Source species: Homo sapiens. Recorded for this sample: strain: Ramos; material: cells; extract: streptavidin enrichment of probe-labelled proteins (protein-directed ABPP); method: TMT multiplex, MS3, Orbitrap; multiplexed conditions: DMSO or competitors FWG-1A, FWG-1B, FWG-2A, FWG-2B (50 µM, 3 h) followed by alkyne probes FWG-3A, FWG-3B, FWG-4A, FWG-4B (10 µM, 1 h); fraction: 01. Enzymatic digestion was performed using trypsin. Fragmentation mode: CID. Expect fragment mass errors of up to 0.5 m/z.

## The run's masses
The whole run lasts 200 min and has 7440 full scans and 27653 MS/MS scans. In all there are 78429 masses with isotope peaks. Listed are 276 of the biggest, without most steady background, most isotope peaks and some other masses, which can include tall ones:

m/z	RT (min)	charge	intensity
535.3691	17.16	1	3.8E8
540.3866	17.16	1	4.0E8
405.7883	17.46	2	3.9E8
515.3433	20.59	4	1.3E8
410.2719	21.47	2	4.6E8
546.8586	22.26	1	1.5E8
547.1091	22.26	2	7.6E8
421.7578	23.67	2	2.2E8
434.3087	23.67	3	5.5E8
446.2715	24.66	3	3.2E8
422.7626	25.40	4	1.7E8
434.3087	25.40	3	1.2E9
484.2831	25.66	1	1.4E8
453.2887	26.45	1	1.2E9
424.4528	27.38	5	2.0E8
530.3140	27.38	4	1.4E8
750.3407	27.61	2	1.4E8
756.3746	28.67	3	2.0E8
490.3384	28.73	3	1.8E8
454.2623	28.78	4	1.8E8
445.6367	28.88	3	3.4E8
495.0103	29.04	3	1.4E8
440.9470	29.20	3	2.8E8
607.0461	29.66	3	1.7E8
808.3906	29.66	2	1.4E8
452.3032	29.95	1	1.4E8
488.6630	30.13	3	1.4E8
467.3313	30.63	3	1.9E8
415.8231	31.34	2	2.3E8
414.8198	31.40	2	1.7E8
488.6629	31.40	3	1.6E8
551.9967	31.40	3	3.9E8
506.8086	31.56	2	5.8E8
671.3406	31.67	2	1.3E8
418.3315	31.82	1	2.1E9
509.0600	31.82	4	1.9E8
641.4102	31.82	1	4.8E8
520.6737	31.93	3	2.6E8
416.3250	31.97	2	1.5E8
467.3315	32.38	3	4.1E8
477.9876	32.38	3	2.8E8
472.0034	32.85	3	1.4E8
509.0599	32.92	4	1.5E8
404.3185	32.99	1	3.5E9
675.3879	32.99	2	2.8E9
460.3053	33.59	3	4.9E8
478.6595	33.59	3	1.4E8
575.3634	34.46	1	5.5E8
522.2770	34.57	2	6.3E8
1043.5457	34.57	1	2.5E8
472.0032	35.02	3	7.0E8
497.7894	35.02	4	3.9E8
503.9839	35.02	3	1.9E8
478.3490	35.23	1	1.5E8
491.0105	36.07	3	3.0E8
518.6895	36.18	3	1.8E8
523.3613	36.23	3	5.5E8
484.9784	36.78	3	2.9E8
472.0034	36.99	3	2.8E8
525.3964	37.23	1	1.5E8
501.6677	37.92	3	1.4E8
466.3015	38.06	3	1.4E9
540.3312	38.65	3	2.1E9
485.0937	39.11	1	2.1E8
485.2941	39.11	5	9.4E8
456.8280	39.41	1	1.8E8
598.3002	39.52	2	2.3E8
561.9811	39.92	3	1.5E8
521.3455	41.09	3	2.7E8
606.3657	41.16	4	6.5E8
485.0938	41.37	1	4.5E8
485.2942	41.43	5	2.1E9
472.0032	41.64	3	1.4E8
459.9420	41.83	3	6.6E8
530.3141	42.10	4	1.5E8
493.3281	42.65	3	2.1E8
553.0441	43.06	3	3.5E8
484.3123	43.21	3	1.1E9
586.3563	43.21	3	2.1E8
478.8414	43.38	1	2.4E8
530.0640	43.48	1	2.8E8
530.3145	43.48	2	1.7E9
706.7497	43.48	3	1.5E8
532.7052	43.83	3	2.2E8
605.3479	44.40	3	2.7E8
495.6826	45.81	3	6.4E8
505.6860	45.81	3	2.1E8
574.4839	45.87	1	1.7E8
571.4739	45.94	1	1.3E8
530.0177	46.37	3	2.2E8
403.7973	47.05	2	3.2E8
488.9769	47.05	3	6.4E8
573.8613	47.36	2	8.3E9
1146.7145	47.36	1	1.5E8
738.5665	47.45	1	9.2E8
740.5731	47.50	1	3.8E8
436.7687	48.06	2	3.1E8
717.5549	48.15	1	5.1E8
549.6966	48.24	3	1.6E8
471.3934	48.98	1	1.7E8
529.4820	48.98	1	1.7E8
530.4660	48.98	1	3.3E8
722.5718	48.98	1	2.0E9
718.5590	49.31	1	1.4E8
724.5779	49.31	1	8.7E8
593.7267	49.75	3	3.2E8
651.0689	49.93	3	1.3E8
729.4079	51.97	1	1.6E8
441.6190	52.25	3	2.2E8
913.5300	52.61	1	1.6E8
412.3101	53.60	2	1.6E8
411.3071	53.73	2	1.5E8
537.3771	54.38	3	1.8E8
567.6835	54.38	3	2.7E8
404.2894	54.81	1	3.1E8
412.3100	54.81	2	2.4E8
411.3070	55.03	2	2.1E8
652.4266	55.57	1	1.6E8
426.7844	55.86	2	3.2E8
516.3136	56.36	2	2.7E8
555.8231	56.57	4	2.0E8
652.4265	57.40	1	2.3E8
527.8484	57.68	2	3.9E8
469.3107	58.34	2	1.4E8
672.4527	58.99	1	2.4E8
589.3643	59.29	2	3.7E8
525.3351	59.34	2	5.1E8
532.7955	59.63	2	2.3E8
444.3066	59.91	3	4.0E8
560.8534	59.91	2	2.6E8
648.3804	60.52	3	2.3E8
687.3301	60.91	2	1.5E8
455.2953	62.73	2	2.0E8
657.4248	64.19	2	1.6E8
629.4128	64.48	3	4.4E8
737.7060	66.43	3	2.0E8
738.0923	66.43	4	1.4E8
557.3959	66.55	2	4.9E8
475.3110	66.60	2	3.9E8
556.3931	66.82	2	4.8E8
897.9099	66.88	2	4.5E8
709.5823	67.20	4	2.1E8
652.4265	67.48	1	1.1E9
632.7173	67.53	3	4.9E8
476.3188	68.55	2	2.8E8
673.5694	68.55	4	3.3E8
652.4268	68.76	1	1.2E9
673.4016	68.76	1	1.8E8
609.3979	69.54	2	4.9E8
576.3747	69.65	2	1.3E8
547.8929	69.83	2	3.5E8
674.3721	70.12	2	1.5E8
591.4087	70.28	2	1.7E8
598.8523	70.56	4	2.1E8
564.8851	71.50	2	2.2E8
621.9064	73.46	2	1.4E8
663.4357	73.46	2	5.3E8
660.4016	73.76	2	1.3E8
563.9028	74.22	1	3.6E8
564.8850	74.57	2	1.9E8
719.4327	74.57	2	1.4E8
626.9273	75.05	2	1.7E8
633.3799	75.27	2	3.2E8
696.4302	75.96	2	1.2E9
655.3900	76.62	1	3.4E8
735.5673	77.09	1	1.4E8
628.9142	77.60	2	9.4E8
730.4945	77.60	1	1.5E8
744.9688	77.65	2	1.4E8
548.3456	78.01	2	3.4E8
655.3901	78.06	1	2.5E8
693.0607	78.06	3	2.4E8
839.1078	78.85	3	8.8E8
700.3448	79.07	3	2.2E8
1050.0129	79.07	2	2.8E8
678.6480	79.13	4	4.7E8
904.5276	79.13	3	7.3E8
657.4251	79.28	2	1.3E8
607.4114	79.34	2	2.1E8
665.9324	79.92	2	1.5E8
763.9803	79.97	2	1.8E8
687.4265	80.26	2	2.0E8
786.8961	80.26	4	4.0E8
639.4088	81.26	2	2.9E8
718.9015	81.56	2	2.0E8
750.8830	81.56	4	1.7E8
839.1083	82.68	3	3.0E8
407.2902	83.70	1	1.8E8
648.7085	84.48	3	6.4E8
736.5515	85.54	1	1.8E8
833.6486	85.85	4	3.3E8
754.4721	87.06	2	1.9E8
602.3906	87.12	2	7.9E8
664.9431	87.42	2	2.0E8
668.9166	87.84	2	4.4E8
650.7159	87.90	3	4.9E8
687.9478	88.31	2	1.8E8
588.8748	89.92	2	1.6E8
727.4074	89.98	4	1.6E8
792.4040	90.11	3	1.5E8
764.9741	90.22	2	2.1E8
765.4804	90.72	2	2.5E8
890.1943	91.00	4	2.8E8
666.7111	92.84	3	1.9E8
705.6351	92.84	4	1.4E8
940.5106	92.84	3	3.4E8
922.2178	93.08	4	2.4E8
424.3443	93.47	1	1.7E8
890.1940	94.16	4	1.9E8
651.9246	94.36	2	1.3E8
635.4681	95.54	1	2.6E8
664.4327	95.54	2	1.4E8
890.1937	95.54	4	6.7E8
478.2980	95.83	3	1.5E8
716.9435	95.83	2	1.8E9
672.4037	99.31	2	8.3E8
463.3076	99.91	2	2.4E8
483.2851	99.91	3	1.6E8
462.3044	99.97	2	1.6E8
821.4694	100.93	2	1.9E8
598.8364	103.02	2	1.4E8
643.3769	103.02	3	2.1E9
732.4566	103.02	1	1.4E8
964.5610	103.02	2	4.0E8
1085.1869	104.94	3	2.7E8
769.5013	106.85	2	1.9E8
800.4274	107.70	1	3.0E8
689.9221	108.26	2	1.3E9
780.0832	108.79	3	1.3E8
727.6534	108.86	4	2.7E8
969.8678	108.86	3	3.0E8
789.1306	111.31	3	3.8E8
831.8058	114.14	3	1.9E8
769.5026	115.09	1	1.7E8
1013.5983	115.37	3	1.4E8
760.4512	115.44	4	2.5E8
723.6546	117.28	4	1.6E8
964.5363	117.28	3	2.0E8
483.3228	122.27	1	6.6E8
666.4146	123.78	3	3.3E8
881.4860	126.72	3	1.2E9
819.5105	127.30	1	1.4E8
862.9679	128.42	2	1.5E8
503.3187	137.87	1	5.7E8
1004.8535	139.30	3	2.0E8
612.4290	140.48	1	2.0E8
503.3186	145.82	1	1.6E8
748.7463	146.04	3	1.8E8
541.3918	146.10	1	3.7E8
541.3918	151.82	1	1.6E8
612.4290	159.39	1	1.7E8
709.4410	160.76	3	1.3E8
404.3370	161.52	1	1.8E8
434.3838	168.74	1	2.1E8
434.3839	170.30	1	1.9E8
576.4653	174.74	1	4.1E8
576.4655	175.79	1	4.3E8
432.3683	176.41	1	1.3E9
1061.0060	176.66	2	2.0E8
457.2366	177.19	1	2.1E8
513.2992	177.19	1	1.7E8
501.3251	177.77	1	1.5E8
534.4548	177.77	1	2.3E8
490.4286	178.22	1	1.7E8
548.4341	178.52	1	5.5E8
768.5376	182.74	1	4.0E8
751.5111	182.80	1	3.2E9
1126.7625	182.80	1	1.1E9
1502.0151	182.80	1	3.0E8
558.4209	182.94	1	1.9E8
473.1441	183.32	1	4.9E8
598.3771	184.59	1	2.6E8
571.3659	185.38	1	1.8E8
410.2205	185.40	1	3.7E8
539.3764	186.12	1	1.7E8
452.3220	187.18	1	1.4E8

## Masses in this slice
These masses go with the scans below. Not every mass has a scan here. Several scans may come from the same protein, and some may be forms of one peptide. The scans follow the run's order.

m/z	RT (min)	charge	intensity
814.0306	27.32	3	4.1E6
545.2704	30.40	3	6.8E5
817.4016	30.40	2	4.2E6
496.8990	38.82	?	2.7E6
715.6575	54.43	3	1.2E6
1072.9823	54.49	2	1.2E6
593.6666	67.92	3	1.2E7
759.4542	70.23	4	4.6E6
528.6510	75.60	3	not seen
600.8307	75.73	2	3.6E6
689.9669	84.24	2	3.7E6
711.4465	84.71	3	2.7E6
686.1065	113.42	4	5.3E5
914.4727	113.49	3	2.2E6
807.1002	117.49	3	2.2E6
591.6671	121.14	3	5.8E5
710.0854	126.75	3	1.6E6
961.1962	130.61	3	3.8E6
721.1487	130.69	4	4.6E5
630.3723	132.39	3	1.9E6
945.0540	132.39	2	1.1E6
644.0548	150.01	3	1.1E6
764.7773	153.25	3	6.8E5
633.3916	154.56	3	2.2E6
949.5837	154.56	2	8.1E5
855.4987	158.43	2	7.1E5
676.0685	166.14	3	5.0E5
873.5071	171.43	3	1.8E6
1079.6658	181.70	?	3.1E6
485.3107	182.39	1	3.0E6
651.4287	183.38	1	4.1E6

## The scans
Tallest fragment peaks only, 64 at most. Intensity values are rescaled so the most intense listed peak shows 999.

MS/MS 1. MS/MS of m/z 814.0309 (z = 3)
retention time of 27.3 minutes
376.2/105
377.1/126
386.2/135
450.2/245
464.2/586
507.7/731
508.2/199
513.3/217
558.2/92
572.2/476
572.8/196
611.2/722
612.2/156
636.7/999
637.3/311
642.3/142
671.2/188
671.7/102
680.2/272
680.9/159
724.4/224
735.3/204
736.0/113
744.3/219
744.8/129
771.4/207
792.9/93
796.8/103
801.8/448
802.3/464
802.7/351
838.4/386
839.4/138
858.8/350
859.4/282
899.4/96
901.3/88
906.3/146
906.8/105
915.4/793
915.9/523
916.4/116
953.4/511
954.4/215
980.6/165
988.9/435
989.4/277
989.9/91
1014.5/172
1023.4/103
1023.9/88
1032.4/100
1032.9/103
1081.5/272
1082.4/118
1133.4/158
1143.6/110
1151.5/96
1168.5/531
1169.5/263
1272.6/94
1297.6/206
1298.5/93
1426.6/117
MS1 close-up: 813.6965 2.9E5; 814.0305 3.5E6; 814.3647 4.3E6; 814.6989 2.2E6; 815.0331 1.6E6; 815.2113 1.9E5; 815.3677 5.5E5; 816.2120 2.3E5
Identified fragments: y3 +SDR (377.1); y4 +S (464.2); y5 +F (611.2); y6 +L (724.4); y7 +N (838.4); y8 +D (953.4); y9 +Q (1081.5); y10 +S (1168.5); y11 +E (1297.6); y12 +E (1426.6); b1 +[+304.2071]-A (376.2); b2 +H (513.3); b3 +E (642.3); b4²⁺ +E (386.2); b5 +Q (899.4); b5²⁺ (450.2); b6 +D (1014.5); b6²⁺ (507.7); b7 +E (1143.6); b7²⁺ (572.2); b8 +E (1272.6); b8²⁺ (636.7); b9²⁺ +S (680.2); b10²⁺ +Q (744.3); b11²⁺ +D (802.3); b12²⁺ +N (858.8); b13²⁺ +L (915.4); b14²⁺ +F (988.9); b15²⁺ +S (1032.4); b17²⁺ +SD (1133.4); y10-NH3 (1151.5); b10-H2O²⁺ (735.3); b11-H2O²⁺ (792.9); b4 or y13²⁺ (771.4); y5 13C (612.2); y7 13C (839.4); y8 13C (954.4); y9 13C (1082.4); y10 13C (1169.5); y11 13C (1298.5)
Rank 1: [+304.2071]-AHEEQDEESQDNLFSSDR
Confidence in the match: 99%
Source protein: Kinesin-like protein KIF14 (KIF14, Q15058)

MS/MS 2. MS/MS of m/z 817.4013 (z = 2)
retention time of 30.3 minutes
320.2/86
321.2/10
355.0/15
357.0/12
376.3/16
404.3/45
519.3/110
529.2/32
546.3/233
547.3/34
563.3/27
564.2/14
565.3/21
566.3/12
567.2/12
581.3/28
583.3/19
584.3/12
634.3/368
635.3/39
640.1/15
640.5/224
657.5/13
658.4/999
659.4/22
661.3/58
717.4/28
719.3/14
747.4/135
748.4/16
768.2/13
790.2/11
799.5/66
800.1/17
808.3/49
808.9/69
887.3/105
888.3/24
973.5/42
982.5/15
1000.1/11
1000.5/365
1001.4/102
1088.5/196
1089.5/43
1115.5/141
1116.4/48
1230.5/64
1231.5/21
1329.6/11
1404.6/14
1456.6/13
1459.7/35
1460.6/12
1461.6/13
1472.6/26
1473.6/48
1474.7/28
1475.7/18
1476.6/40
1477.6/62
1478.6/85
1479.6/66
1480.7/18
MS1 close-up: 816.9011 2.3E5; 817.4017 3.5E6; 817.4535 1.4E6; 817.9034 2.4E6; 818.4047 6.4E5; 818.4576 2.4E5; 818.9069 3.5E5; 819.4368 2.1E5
Identified fragments: y4 (546.3); y5 +D (661.3); y7 +PE (887.3); y8 +L (1000.5); y9 +D (1115.5); y10 +D (1230.5); b1 +[+304.2071]-V (404.3); b2 +D (519.3); b3 +D (634.3); b4 +L (747.4); b6 +PE (973.5); b7 +D (1088.5); b10 +NQE (1459.7); y4-NH3 (529.2); a1 (376.3); p-H2O²⁺ (808.3); y4 13C (547.3); b3 13C (635.3); b4 13C (748.4); y7 13C (888.3); y8 13C (1001.4); b7 13C (1089.5); y9 13C (1116.4); y10 13C (1231.5); b10 13C (1460.6)
Rank 1: [+304.2071]-VDDLPEDNQER
Confidence in the match: 99%
Source protein: Sister chromatid cohesion protein DCC1 (DSCC1, Q9BVC3)

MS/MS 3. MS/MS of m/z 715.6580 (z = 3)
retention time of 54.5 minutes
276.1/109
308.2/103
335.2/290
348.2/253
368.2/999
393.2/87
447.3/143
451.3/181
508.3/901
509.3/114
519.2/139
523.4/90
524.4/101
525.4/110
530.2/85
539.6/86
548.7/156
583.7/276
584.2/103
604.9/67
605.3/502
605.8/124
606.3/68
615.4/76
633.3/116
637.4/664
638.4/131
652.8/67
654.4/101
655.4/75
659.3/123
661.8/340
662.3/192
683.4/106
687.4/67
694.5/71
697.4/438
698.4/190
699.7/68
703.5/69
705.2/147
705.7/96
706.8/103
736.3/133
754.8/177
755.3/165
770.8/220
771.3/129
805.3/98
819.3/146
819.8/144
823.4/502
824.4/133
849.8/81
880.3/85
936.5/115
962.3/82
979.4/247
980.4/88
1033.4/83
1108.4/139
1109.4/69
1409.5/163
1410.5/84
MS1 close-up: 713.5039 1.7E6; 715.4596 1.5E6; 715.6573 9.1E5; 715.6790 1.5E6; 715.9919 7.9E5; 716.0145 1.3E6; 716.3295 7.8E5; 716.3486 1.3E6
Identified fragments: y1 +K[+304.2071] (451.3); y2 +G (508.3); y3 +E (637.4); y4 +V (736.3); y7²⁺ +ADD (519.2); y8²⁺ +E (583.7); y9²⁺ +V (633.3); y11²⁺ +DC[+57.0215] (770.8); b5 (605.3); b7 +DC[+57.0215] (880.3); b8 +V (979.4); b9 +E (1108.4); b12 +ADD (1409.5); b12²⁺ (705.2); b13²⁺ +V (754.8); b14²⁺ +E (819.3); b8-NH3 (962.3); y2 13C (509.3); y3 13C (638.4); b8 13C (980.4); b9 13C (1109.4); b12 13C (1410.5)
Rank 1: VDENFDC[+57.0215]VEADDVEGK[+304.2071]
Confidence in the match: 99%
Source protein: Histone acetyltransferase type B catalytic subunit (HAT1, O14929)

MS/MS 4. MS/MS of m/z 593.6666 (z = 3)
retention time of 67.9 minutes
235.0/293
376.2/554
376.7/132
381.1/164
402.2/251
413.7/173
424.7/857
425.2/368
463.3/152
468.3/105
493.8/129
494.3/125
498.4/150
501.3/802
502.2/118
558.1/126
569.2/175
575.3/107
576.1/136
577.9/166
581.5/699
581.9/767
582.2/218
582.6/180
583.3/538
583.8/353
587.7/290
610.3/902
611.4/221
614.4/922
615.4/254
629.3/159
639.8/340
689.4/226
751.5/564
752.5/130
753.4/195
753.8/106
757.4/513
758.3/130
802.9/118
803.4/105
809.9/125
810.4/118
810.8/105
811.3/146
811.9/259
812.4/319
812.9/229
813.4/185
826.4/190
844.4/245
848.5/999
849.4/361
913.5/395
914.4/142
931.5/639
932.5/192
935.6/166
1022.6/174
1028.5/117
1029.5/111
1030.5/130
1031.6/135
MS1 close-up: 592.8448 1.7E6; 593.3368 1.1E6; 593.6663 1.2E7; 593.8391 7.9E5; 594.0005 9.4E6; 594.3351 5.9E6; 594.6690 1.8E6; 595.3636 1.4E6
Identified fragments: y3 +QVR (402.2); y4 +V (501.3); y5 +L (614.4); y6 +H (751.5); y6²⁺ (376.2); y7 +P (848.5); y7²⁺ (424.7); y8 +S (935.6); y8²⁺ (468.3); y9 +S (1022.6); b2 +[+304.2071]-TG (463.3); b3 +F (610.3); b4 +F (757.4); b5 +S (844.4); b6 +S (931.5); b7 +P (1028.5); b8²⁺ +H (583.3); b9²⁺ +L (639.8); b10²⁺ +V (689.4); b11²⁺ +Q (753.4); b12²⁺ +V (802.9); b5-H2O (826.4); p-H2O³⁺ (587.7); y4 13C (502.2); b3 13C (611.4); y5 13C (615.4); y6 13C (752.5); b4 13C (758.3); y7 13C (849.4); b6 13C (932.5)
Rank 1: [+304.2071]-TGFFSSPHLVQVR
Confidence in the match: 99%
Source protein: Folylpolyglutamate synthase, mitochondrial (FPGS, Q05932)

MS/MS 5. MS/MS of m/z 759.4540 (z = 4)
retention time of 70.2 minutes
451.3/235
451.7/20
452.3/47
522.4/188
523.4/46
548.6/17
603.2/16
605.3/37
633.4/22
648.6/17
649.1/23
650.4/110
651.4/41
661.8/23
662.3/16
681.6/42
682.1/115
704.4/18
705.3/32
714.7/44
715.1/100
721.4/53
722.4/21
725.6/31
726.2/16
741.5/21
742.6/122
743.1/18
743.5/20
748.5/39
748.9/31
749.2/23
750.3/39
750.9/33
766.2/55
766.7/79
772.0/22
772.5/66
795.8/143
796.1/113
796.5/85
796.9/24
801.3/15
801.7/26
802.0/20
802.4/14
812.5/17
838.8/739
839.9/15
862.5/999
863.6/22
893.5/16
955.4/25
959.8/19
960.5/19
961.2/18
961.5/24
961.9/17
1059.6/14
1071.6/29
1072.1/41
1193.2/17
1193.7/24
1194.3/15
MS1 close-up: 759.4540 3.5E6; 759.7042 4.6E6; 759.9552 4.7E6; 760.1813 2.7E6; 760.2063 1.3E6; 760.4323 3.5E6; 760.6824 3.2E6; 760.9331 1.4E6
Identified fragments: y1 +K[+304.2071] (451.3); y2 +A (522.4); y3 +Q (650.4); y4 +A (721.4); b13³⁺ (682.1); b14²⁺ +V (1071.6); b14³⁺ (715.1); b17³⁺ +TAA (795.8); b18³⁺ +Q (838.8); b19³⁺ +A (862.5); y3-NH3 (633.4); b15-H2O³⁺ (742.6); y2 13C (523.4); y3 13C (651.4); y4 13C (722.4)
Rank 1: [+304.2071]-QK[+304.2071]YPHLQVIGGNVVTAAQAK[+304.2071]
Confidence in the match: 99%
Source protein: Inosine-5'-monophosphate dehydrogenase 1 (IMPDH1, P20839)

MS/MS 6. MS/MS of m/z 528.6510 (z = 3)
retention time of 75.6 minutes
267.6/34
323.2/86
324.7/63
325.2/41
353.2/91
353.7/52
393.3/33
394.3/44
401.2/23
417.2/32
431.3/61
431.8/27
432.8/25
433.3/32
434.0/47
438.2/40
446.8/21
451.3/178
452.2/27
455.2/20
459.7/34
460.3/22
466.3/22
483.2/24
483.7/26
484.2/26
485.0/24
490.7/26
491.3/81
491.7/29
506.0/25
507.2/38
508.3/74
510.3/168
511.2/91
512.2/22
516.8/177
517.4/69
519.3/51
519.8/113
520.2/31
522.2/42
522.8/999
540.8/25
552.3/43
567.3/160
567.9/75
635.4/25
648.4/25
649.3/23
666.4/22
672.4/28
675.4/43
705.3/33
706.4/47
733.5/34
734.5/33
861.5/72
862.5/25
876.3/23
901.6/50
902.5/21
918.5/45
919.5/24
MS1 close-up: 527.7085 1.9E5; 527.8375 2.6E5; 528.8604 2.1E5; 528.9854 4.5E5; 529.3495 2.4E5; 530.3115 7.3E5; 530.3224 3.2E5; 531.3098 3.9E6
Identified fragments: none made
Rank 1: no confident match

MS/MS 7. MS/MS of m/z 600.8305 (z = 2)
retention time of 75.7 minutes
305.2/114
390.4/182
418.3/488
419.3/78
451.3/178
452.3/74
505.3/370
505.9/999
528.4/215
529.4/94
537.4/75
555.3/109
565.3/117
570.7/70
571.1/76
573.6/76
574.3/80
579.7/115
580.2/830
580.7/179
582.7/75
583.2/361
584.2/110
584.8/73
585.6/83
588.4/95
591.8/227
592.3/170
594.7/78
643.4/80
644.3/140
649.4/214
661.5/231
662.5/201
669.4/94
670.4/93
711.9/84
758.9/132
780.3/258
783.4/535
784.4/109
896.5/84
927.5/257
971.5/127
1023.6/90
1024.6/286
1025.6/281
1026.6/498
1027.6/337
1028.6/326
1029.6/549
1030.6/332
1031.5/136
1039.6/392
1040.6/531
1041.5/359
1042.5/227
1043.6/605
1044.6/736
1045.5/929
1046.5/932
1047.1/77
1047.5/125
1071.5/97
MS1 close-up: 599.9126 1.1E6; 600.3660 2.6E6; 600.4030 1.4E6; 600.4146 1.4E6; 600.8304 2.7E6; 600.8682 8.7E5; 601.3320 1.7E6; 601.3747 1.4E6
Identified fragments: y6 (783.4); b1 +[+304.2071]-I (418.3); b3 +AC[+57.0215] (649.4); b4 +M (780.3); b5 +F (927.5); b6 +V (1026.6); a1 (390.4); p-H2O²⁺ (591.8); b1 13C (419.3); y6 13C (784.4); b6 13C (1027.6)
Rank 1: [+304.2071]-IAC[+57.0215]MFVR
Confidence in the match: 90%
Source protein: Alpha/beta hydrolase domain-containing protein 17B (ABHD17B, Q5VST6)

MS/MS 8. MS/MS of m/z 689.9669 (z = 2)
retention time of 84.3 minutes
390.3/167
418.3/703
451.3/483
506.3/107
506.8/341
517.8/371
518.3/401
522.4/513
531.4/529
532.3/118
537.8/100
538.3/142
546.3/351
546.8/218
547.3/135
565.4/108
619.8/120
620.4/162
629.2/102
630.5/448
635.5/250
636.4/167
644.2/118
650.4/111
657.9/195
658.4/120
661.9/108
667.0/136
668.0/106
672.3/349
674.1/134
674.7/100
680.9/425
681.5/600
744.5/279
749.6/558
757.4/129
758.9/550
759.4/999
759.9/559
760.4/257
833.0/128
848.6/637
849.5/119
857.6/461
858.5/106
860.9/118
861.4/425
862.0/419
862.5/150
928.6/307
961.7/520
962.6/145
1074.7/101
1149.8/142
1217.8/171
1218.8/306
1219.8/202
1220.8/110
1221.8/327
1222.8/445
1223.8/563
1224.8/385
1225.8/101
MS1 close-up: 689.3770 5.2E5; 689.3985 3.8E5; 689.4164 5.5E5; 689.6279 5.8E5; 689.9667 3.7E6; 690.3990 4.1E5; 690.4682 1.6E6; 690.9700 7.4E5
Identified fragments: y1 +K[+304.2071] (451.3); y2 +A (522.4); y3 +I (635.5); y4 +N (749.6); y5 +V (848.6); y6 +I (961.7); b1 +[+304.2071]-L (418.3); b2 +I (531.4); b3 +V (630.5); b4 +N (744.5); b5 +I (857.6); b6 +A (928.6); a1 (390.3); p-H2O²⁺ (680.9); b2 13C (532.3); y5 13C (849.5); b5 13C (858.5); y6 13C (962.6)
Rank 1: [+304.2071]-LIVNIAK[+304.2071]
Confidence in the match: 99%
Source protein: Kinesin-like protein KIF14 (KIF14, Q15058)

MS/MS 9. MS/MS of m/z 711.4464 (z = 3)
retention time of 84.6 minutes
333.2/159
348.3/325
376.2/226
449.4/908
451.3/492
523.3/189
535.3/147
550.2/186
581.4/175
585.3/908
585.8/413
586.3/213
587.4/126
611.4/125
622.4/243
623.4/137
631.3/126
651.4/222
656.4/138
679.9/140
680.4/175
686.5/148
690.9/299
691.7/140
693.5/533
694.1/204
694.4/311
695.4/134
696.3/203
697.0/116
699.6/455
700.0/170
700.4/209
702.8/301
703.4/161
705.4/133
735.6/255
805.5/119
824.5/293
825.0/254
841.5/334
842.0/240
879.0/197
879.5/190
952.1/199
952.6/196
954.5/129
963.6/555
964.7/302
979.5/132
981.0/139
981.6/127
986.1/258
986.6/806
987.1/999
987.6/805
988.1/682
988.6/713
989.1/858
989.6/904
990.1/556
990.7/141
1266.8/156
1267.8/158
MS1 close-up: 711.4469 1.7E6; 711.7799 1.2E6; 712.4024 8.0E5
Identified fragments: y1 +K[+304.2071] (451.3); y5²⁺ (585.3); y7²⁺ +LD (699.6); y9²⁺ +VL (805.5); y10²⁺ +F (879.0); b1 +[+304.2071]-A (376.2); b2 +F (523.3); b3 +V (622.4); b4 +L (735.6); b6 +LD (963.6); b10²⁺ (841.5); a1 (348.3); b6 13C (964.7)
Rank 1: [+304.2071]-AFVLLDTANK[+304.2071]K[+304.2071]
Confidence in the match: 99%
Source protein: Asparagine synthetase [glutamine-hydrolyzing] (ASNS, P08243)

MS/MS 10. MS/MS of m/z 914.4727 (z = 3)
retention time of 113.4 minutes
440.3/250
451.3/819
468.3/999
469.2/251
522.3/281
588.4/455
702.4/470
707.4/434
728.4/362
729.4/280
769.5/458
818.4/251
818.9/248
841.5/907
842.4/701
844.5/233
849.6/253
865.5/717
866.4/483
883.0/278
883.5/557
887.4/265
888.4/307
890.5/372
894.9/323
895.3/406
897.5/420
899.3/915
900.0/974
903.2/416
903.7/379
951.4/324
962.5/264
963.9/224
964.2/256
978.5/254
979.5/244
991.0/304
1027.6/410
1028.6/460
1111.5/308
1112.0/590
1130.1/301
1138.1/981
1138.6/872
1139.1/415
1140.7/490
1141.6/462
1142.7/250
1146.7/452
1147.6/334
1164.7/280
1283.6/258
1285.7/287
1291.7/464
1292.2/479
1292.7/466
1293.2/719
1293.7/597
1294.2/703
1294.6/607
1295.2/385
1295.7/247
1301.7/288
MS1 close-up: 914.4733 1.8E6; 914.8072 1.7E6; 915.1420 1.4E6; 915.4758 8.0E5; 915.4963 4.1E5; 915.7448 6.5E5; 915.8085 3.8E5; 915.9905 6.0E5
Identified fragments: y1 +K[+304.2071] (451.3); y2 +H (588.4); y3 +N (702.4); y4 +Y (865.5); y5 +I (978.5); y7 +GE (1164.7); y12²⁺ (951.4); b1 +[+304.2071]-Y (468.3); b3 +PY (728.4); b4 +L (841.5); b5 +W (1027.6); b6 +L (1140.7); b10²⁺ (818.4); b7-NH3 (1283.6); a1 (440.3); b1 13C (469.2); y4 13C (866.4)
Rank 1: [+304.2071]-YPYLWLC[+57.0215]YNGEIYNHK[+304.2071]
Confidence in the match: 99%
Source protein: Asparagine synthetase [glutamine-hydrolyzing] (ASNS, P08243)

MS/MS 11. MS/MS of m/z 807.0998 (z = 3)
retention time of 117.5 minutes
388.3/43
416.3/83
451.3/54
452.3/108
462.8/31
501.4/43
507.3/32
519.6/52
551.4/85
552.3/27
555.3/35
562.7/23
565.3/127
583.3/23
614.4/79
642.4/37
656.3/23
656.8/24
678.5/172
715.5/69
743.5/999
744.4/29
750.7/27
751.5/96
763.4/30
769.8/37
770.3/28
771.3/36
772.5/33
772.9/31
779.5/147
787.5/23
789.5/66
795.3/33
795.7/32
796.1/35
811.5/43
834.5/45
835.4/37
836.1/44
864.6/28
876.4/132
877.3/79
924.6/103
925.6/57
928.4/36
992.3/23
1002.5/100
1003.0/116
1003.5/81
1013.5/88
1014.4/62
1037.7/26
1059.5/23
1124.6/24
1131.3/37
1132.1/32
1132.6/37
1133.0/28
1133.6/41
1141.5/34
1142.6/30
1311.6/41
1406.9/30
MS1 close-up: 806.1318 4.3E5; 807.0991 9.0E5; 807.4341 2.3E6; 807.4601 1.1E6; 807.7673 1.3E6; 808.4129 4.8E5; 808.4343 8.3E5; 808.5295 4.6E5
Identified fragments: y4 (416.3); y8 (876.4); y9 +H (1013.5); y9²⁺ (507.3); y10 +Q (1141.5); y12 +GI (1311.6); y12²⁺ (656.3); b1 +[+304.2071]-F (452.3); b2 +V (551.4); b4 +PY (811.5); b5 +L (924.6); b6 +I (1037.7); b10 (1406.9); b15²⁺ (1003.0); y6-NH3 (642.4); y10-NH3 (1124.6); b2 13C (552.3); y8 13C (877.3); b5 13C (925.6); y9 13C (1014.4); y10 13C (1142.6)
Rank 1: [+304.2071]-FVPYLIAGIQHGC[+57.0215]QDIGAR
Confidence in the match: 99%
Source protein: Inosine-5'-monophosphate dehydrogenase 1 (IMPDH1, P20839)

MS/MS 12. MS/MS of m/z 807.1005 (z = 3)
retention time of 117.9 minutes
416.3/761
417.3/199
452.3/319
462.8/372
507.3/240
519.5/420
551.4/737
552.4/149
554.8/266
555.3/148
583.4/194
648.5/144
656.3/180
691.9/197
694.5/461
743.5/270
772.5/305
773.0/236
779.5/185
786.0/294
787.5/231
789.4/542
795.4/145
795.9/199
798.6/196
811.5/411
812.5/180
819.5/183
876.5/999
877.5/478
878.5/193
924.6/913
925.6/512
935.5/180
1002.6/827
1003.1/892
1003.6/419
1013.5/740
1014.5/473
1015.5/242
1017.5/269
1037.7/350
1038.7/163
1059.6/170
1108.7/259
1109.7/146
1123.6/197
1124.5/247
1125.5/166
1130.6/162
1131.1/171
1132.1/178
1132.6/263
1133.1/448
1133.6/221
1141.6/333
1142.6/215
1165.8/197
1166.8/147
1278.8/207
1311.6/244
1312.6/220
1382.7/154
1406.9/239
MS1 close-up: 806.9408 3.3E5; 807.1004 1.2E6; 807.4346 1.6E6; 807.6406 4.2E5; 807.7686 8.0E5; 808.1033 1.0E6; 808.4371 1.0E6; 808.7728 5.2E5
Same precursor as scan 11 and at about the same time. Shared peaks include scan 11's b15²⁺, y4, y8, y9, y9²⁺, y10, y12 and y12²⁺.
Identified fragments: y4 (416.3); y7 +C[+57.0215]QD (819.5); y8 +G (876.5); y9 +H (1013.5); y9²⁺ (507.3); y10 +Q (1141.6); y12 +GI (1311.6); y12²⁺ (656.3); y13 +A (1382.7); y13²⁺ (691.9); b1 +[+304.2071]-F (452.3); b2 +V (551.4); b3 +P (648.5); b4 +Y (811.5); b5 +L (924.6); b6 +I (1037.7); b7 +A (1108.7); b8 +G (1165.8); b9 +I (1278.8); b10 +Q (1406.9); b11²⁺ +H (772.5); b15²⁺ (1002.6); y10-NH3 (1124.5); b18²⁺ or y10-H2O (1123.6); y4 13C (417.3); b2 13C (552.4); b4 13C (812.5); y8 13C (877.5); b5 13C (925.6); y9 13C (1014.5); b6 13C (1038.7); b7 13C (1109.7); y10-NH3 13C (1125.5); y10 13C (1142.6); b8 13C (1166.8); y12 13C (1312.6)
Rank 1: [+304.2071]-FVPYLIAGIQHGC[+57.0215]QDIGAR
Confidence in the match: 99%
Source protein: Inosine-5'-monophosphate dehydrogenase 1 (IMPDH1, P20839)

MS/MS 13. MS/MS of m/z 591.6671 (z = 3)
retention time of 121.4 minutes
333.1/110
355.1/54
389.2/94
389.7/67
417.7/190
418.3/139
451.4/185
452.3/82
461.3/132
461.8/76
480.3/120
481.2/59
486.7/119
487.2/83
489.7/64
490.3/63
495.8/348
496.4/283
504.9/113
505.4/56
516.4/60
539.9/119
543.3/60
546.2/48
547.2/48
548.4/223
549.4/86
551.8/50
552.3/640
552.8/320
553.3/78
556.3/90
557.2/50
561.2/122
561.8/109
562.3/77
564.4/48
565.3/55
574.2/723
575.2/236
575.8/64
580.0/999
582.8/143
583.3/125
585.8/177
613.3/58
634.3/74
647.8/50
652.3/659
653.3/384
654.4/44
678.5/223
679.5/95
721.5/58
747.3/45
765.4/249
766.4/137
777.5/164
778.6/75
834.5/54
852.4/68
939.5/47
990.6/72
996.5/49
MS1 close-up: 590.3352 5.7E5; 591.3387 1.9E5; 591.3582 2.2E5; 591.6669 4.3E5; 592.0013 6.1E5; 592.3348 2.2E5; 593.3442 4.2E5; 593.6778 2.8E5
Identified fragments: y3 +GTR (333.1); y4 +F (480.3); y6 +N[+0.9840]G (652.3); y7 +L (765.4); y8 +S (852.4); y9 +S (939.5); y10 +G (996.5); y11²⁺ +V (548.4); b1 +[+304.2071]-L (418.3); b2 +F (565.3); b4 +LV (777.5); b7²⁺ +GSS (504.9); b8²⁺ +L (561.2); y6-H2O (634.3); b7-H2O (990.6); b7-H2O²⁺ (495.8); b8-H2O²⁺ (552.3); y8-H2O²⁺ or b5²⁺ (417.7); y9-H2O²⁺ or b6²⁺ (461.3); b3 or y13²⁺ (678.5); p-H2O³⁺ (585.8); y7 13C (766.4); b4 13C (778.6)
Rank 1: [+304.2071]-LFLVGSSLN[+0.9840]GFGTR
Confidence in the match: 90%
Source protein: Poly(A) RNA polymerase GLD2 (TENT2, Q6PIY7)

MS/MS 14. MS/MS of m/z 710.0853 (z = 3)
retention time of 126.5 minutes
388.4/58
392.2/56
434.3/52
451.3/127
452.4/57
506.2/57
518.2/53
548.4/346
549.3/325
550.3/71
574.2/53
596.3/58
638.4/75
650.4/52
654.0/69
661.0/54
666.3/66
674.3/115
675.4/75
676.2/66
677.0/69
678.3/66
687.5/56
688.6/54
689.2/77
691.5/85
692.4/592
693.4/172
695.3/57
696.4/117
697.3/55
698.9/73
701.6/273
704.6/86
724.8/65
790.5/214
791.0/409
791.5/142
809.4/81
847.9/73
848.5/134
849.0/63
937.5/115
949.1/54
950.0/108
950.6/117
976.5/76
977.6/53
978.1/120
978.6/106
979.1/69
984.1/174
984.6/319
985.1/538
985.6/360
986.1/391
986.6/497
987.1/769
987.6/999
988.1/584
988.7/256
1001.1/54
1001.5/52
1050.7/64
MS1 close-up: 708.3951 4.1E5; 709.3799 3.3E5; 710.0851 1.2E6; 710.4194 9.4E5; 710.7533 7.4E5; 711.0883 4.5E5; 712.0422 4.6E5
Identified fragments: y1 +K[+304.2071] (451.3); y2 +P (548.4); y7²⁺ (596.3); y10²⁺ +FLQ (790.5); y11²⁺ +D (848.5); b3 +[+304.2071]-EDF (696.4); b4 +L (809.4); b5 +Q (937.5); b6 +L (1050.7); b3-H2O (678.3); b3 13C (697.3)
Rank 1: [+304.2071]-EDFLQLFNLRPK[+304.2071]
Confidence in the match: 99%
Source protein: Zinc finger protein 217 (ZNF217, O75362)

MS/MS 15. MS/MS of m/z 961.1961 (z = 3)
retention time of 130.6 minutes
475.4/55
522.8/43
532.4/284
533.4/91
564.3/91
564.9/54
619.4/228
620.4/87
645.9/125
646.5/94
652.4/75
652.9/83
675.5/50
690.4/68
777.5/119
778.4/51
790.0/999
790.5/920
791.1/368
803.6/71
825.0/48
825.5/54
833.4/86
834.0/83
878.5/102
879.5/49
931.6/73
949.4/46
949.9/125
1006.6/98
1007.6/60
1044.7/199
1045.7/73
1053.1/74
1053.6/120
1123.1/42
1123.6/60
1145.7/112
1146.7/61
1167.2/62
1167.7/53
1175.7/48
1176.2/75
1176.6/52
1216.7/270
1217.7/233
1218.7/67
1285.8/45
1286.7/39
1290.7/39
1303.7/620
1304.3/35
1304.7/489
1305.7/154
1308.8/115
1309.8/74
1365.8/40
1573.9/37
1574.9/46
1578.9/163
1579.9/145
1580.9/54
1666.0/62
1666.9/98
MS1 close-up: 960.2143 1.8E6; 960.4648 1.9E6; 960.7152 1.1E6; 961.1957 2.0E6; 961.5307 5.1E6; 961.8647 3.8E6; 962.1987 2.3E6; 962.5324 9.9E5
Identified fragments: y4 (532.4); y5 +S (619.4); y6 +A (690.4); y7 +S (777.5); y8 +T (878.5); y9 +Q (1006.6); y11 +PI (1216.7); y12 +S (1303.7); y12²⁺ (652.4); y15 +GNV (1573.9); b2 +[+304.2071]-AV (475.4); b4 +SL (675.5); b5 +Q (803.6); b6 +Q (931.6); b7 +L (1044.7); b8 +T (1145.7); b9 +Y (1308.8); b10 +G (1365.8); b12 +NV (1578.9); b12²⁺ (790.0); b13 +S (1666.0); b13²⁺ (833.4); b17²⁺ (1053.1); b20²⁺ +SAS (1175.7); y12-H2O (1285.8); b9-H2O (1290.7); b19-H2O²⁺ (1123.1); y4 13C (533.4); y5 13C (620.4); y7 13C (778.4); y8 13C (879.5); y9 13C (1007.6); b7 13C (1045.7); b8 13C (1146.7); y11 13C (1217.7); b9 13C (1309.8); b12 13C (1579.9)
Rank 1: [+304.2071]-AVSLQQLTYGNVSPIQTSASPLFR
Confidence in the match: 99%
Source protein: Poly(A) RNA polymerase GLD2 (TENT2, Q6PIY7)

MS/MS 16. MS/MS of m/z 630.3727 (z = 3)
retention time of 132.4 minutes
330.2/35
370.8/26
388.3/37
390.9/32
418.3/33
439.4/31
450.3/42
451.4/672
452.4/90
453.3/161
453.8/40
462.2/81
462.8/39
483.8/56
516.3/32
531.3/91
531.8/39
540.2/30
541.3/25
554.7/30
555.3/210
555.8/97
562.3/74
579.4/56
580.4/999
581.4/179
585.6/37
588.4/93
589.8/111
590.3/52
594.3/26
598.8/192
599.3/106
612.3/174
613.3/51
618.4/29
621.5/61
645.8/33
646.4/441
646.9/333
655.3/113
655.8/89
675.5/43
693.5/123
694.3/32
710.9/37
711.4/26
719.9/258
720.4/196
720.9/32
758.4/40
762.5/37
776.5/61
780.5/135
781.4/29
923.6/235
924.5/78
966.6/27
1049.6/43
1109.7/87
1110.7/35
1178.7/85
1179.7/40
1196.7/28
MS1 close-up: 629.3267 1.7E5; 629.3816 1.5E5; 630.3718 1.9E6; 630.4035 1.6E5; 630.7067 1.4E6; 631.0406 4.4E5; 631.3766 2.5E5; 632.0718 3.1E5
Identified fragments: y1 +K[+304.2071] (451.4); y2 +E (580.4); y3 +L (693.5); y4 +S (780.5); y5 +W (966.6); y5²⁺ (483.8); b1 +[+304.2071]-L (418.3); b3 +GI (588.4); b5 +ST (776.5); b6 +F (923.6); b6²⁺ (462.2); b7 +W (1109.7); b7²⁺ (555.3); b8 +S (1196.7); b9²⁺ +L (655.3); b10²⁺ +E (719.9); y2-H2O (562.3); y4-H2O (762.5); b6-H2O²⁺ (453.3); b8-H2O (1178.7); b8-H2O²⁺ (589.8); b9-H2O²⁺ (646.4); b10-H2O²⁺ (710.9); b8²⁺ or y7-H2O²⁺ (598.8); y1 13C (452.4); y2 13C (581.4); y3 13C (694.3); y4 13C (781.4); b6 13C (924.5); b7 13C (1110.7); b8-H2O 13C (1179.7)
Rank 1: [+304.2071]-LGISTFWSLEK[+304.2071]
Confidence in the match: 99%
Source protein: Kinesin-like protein KIF14 (KIF14, Q15058)

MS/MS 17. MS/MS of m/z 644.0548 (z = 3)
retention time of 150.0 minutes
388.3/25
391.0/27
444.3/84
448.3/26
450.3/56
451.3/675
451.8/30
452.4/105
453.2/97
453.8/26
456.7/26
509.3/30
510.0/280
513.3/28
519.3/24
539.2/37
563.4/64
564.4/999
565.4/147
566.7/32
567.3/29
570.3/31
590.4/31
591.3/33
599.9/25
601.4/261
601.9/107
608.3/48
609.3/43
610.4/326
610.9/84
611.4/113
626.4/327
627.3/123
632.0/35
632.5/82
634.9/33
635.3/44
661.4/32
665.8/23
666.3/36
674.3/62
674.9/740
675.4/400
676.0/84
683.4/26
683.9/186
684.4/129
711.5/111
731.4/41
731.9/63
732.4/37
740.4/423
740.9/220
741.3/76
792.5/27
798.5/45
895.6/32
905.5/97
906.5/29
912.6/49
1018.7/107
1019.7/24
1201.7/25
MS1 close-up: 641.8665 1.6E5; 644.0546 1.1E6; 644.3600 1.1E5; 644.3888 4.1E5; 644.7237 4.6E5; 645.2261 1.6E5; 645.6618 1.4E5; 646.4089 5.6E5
Identified fragments: y1 +K[+304.2071] (451.3); y2 +L (564.4); y3 +F (711.5); y4 +S (798.5); y5 +N (912.6); y6²⁺ +I (513.3); b2 +[+304.2071]-TI (519.3); b3 +A (590.4); b5 +DS (792.5); b6 +L (905.5); b7 +I (1018.7); b7²⁺ (510.0); b9²⁺ +NS (610.4); b10²⁺ +F (683.9); b11²⁺ +L (740.4); b6-H2O²⁺ (444.3); b9-H2O (1201.7); b9-H2O²⁺ (601.4); b10-H2O²⁺ (674.9); y2 13C (565.4); b6 13C (906.5); b7 13C (1019.7)
Rank 1: [+304.2071]-TIADSLINSFLK[+304.2071]
Confidence in the match: 99%
Source protein: Kinesin-like protein KIF14 (KIF14, Q15058)

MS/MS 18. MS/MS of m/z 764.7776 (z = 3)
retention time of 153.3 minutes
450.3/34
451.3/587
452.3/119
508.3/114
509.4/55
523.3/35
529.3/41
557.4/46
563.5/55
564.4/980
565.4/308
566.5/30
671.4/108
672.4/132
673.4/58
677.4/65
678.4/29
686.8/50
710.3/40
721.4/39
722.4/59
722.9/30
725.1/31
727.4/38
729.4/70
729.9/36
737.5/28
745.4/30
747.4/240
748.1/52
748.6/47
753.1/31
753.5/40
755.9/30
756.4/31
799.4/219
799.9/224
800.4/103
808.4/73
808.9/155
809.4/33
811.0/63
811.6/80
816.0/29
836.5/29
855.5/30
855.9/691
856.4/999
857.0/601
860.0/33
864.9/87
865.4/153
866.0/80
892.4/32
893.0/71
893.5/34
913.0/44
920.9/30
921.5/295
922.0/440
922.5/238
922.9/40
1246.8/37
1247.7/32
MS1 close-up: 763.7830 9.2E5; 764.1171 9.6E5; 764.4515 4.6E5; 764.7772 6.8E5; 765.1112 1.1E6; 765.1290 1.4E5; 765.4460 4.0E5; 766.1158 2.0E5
Identified fragments: y1 +K[+304.2071] (451.3); y2 +L (564.4); y3 +L (677.4); b5 (557.4); b17²⁺ (808.9); b18²⁺ +L (865.4); b19²⁺ +L (922.0); b17-H2O²⁺ (799.4); b18-H2O²⁺ (855.9); y1 13C (452.3); y2 13C (565.4); y3 13C (678.4)
Rank 1: IGC[+57.0215]LLSGGLDSSLVAATLLK[+304.2071]
Confidence in the match: 60%
Other possibilities: none of these - 40%
Source protein: Asparagine synthetase [glutamine-hydrolyzing] (ASNS, P08243), if the peptide is right

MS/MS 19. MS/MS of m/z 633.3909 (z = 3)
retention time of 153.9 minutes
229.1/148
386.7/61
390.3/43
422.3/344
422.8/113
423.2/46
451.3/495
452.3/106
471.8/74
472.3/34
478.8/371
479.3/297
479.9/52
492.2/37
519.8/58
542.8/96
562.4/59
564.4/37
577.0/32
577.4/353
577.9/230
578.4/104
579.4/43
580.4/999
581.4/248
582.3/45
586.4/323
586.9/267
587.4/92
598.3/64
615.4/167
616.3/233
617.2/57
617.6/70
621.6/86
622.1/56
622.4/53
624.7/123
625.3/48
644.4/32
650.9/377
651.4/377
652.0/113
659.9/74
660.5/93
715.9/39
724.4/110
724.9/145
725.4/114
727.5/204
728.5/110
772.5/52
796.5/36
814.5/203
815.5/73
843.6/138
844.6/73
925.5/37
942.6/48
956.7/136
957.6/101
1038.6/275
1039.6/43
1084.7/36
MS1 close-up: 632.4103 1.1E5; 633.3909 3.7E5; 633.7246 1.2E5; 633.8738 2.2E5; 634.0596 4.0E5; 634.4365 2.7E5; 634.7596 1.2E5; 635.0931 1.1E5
Identified fragments: y1 +K[+304.2071] (451.3); y2 +E (580.4); y3 +F (727.5); y4 +S (814.5); y5 +Q (942.6); y5²⁺ (471.8); b3 +[+304.2071]-LLL (644.4); b4 +Q (772.5); b5 +A (843.6); b5²⁺ (422.3); b6 +I (956.7); b6²⁺ (478.8); b7 +Q (1084.7); b7²⁺ (542.8); b8²⁺ +S (586.4); b9²⁺ +F (659.9); b10²⁺ +E (724.9); y2-H2O (562.4); y4-H2O (796.5); y5-NH3 (925.5); y6-NH3 (1038.6); b8-H2O²⁺ (577.4); b9-H2O²⁺ (650.9); a1 (390.3); y1 13C (452.3); y2 13C (581.4); y3 13C (728.5); y4 13C (815.5); b5 13C (844.6); b6 13C (957.6); y6-NH3 13C (1039.6)
Rank 1: [+304.2071]-LLLQAIQSFEK[+304.2071]
Confidence in the match: 99%
Source protein: Inhibitor of nuclear factor kappa-B kinase subunit beta (IKBKB, O14920)

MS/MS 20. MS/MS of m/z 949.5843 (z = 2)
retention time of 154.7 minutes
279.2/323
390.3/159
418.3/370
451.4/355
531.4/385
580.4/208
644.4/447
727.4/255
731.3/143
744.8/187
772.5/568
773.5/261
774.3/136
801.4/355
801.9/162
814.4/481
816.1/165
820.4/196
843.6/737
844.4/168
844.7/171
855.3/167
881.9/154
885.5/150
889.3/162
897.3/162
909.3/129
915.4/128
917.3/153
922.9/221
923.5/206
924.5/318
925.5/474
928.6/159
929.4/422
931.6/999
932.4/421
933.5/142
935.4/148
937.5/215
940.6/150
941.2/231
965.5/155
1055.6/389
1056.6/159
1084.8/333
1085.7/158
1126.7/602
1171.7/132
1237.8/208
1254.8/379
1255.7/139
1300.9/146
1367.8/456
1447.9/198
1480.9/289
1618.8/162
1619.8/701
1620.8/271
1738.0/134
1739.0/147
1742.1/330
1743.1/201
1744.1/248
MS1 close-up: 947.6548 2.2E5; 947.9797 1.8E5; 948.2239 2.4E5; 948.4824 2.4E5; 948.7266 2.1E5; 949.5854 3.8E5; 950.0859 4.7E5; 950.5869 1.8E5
The same neutral mass as scan 19, in a different charge state. The peaks in common include scan 19's b3, b4, b5, b7, y1, y2, y3 and y4.
Identified fragments: y1 +K[+304.2071] (451.4); y2 +E (580.4); y3 +F (727.4); y4 +S (814.4); y6 +IQ (1055.6); y7 +A (1126.7); y8 +Q (1254.8); y9 +L (1367.8); y10 +L (1480.9); b1 +[+304.2071]-L (418.3); b2 +L (531.4); b3 +L (644.4); b4 +Q (772.5); b5 +A (843.6); b7 +IQ (1084.8); b8 +S (1171.7); b10 +FE (1447.9); y5-NH3 (925.5); b9-H2O (1300.9); a1 (390.3); p-H2O²⁺ (940.6); b4 13C (773.5); y6 13C (1056.6); b7 13C (1085.7); y8 13C (1255.7)
Rank 1: [+304.2071]-LLLQAIQSFEK[+304.2071]
Confidence in the match: 99%
Source protein: Inhibitor of nuclear factor kappa-B kinase subunit beta (IKBKB, O14920)

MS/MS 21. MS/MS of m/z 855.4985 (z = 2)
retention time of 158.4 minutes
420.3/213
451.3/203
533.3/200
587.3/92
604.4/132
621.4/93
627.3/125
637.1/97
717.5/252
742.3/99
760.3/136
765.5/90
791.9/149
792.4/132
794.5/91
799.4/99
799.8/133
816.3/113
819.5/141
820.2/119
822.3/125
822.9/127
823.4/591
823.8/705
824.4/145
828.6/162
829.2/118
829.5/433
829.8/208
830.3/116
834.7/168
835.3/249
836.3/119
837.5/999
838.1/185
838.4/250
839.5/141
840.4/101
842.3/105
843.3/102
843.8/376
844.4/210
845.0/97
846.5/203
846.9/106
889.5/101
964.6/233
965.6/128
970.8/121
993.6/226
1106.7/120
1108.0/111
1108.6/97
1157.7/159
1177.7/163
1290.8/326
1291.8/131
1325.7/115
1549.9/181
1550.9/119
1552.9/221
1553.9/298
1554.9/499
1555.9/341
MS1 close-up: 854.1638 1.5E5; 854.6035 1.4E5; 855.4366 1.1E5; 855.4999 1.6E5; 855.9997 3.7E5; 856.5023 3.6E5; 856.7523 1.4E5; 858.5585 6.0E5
Identified fragments: y8 (993.6); y9 +L (1106.7); y10 +A (1177.7); y11 +L (1290.8); b1 +[+304.2071]-D (420.3); b2 +L (533.3); b3 +A (604.4); b4 +L (717.5); b9 (1325.7); y7-NH3 (829.5); y11 13C (1291.8)
Rank 1: [+304.2071]-DLALFFSLNPIR
Confidence in the match: 99%
Source protein: WASH complex subunit 4 (WASHC4, Q2M389)

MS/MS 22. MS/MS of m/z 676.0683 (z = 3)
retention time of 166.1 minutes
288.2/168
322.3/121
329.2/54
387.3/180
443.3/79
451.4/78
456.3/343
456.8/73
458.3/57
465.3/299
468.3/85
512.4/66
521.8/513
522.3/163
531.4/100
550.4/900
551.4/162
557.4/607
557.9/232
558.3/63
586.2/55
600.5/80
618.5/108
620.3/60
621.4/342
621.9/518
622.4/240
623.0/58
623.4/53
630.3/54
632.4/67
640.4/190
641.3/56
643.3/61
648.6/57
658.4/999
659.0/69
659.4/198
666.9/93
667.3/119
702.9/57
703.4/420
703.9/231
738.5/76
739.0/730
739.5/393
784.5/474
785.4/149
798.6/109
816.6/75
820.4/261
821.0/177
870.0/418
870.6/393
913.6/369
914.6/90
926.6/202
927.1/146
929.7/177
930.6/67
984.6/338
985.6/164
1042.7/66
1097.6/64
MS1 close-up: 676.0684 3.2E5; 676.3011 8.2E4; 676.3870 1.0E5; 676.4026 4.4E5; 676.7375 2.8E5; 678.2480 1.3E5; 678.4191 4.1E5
Identified fragments: y2 +LR (288.2); y3 +V (387.3); y4 +Y (550.4); y5 +A (621.4); y6 +Y (784.5); y7 +E (913.6); y8 +A (984.6); y9 +L (1097.6); b2 +[+304.2071]-II (531.4); b3 +S (618.5); b5 +PT (816.6); b6 +L (929.7); b6²⁺ (465.3); b7 +L (1042.7); b7²⁺ (521.8); b8²⁺ +A (557.4); b9²⁺ +E (621.9); b10²⁺ +Y (703.4); b11²⁺ +A (739.0); b12²⁺ +Y (820.4); b13²⁺ +V (870.0); b14²⁺ +L (926.6); b3-H2O (600.5); b5-H2O (798.6); y4 13C (551.4); y6 13C (785.4); y7 13C (914.6); b6 13C (930.6); y8 13C (985.6)
Rank 1: [+304.2071]-IISPTLLAEYAYVLR
Confidence in the match: 99%
Source protein: tRNA (guanine-N(7)-)-methyltransferase (METTL1, Q9UBP6)

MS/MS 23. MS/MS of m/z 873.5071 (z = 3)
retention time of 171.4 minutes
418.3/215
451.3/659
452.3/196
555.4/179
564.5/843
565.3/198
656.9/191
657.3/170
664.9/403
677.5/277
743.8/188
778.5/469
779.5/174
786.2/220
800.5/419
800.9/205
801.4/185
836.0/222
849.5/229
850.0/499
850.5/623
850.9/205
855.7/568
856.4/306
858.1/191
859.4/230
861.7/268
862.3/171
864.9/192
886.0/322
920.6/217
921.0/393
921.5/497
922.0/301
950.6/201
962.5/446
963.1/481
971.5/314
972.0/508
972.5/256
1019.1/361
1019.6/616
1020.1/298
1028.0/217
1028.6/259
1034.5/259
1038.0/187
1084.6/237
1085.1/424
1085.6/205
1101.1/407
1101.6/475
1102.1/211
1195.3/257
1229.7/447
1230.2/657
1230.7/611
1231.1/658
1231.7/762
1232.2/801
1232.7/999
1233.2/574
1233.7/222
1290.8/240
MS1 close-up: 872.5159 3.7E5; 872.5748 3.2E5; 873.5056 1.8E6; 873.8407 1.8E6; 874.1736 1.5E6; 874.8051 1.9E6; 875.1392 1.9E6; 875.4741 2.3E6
Identified fragments: none made
Rank 1: unidentified

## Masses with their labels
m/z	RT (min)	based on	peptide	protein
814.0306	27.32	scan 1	[+304.2071]-AHEEQDEESQDNLFSSDR	KIF14
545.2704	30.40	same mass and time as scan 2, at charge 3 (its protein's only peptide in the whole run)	[+304.2071]-VDDLPEDNQER	DSCC1 (rests on one peptide)
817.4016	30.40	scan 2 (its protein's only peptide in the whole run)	[+304.2071]-VDDLPEDNQER	DSCC1 (rests on one peptide)
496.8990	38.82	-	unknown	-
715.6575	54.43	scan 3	VDENFDC[+57.0215]VEADDVEGK[+304.2071]	HAT1
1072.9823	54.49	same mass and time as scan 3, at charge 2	VDENFDC[+57.0215]VEADDVEGK[+304.2071]	HAT1
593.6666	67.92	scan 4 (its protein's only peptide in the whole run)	[+304.2071]-TGFFSSPHLVQVR	FPGS (rests on one peptide)
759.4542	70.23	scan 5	[+304.2071]-QK[+304.2071]YPHLQVIGGNVVTAAQAK[+304.2071]	IMPDH1
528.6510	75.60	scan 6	unknown	-
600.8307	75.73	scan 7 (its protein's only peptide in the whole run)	[+304.2071]-IAC[+57.0215]MFVR	ABHD17B (rests on one peptide)
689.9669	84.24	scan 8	[+304.2071]-LIVNIAK[+304.2071]	KIF14
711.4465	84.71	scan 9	[+304.2071]-AFVLLDTANK[+304.2071]K[+304.2071]	ASNS
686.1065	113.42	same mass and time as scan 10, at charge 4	[+304.2071]-YPYLWLC[+57.0215]YNGEIYNHK[+304.2071]	ASNS
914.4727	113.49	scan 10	[+304.2071]-YPYLWLC[+57.0215]YNGEIYNHK[+304.2071]	ASNS
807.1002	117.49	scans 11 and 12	[+304.2071]-FVPYLIAGIQHGC[+57.0215]QDIGAR	IMPDH1
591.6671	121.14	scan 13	[+304.2071]-LFLVGSSLN[+0.9840]GFGTR	TENT2
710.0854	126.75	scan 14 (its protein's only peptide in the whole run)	[+304.2071]-EDFLQLFNLRPK[+304.2071]	ZNF217 (rests on one peptide)
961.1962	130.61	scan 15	[+304.2071]-AVSLQQLTYGNVSPIQTSASPLFR	TENT2
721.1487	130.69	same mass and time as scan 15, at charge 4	[+304.2071]-AVSLQQLTYGNVSPIQTSASPLFR	TENT2
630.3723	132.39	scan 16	[+304.2071]-LGISTFWSLEK[+304.2071]	KIF14
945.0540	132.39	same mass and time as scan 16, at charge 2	[+304.2071]-LGISTFWSLEK[+304.2071]	KIF14
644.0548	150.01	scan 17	[+304.2071]-TIADSLINSFLK[+304.2071]	KIF14
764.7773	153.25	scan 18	IGC[+57.0215]LLSGGLDSSLVAATLLK[+304.2071] (uncertain)	ASNS, if the peptide is right
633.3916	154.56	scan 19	[+304.2071]-LLLQAIQSFEK[+304.2071]	IKBKB
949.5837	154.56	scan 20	[+304.2071]-LLLQAIQSFEK[+304.2071]	IKBKB
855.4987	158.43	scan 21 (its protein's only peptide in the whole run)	[+304.2071]-DLALFFSLNPIR	WASHC4 (rests on one peptide)
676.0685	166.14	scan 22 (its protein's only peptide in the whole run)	[+304.2071]-IISPTLLAEYAYVLR	METTL1 (rests on one peptide)
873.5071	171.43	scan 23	unknown	-
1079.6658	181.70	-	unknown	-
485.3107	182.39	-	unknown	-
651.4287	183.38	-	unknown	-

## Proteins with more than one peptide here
- Scans 1, 8, 16 and 17: 4 peptides of Kinesin-like protein KIF14 (KIF14, Q15058). These scans cover residues 700-706, 1132-1142, 1262-1273 and 1284-1301 of its 1648 residues.
- Scans 5, 11 and 12: 2 peptides of Inosine-5'-monophosphate dehydrogenase 1 (IMPDH1, P20839). These scans cover residues 292-311 and 456-474 of its 514 residues.
- Scans 9 and 10: 2 peptides of Asparagine synthetase [glutamine-hydrolyzing] (ASNS, P08243). These scans cover residues 67-82 and 122-132 of its 561 residues. Scan 18 may belong here too.
- Scans 13 and 15: 2 peptides of Poly(A) RNA polymerase GLD2 (TENT2, Q6PIY7). These scans cover residues 50-73 and 197-210 of its 484 residues.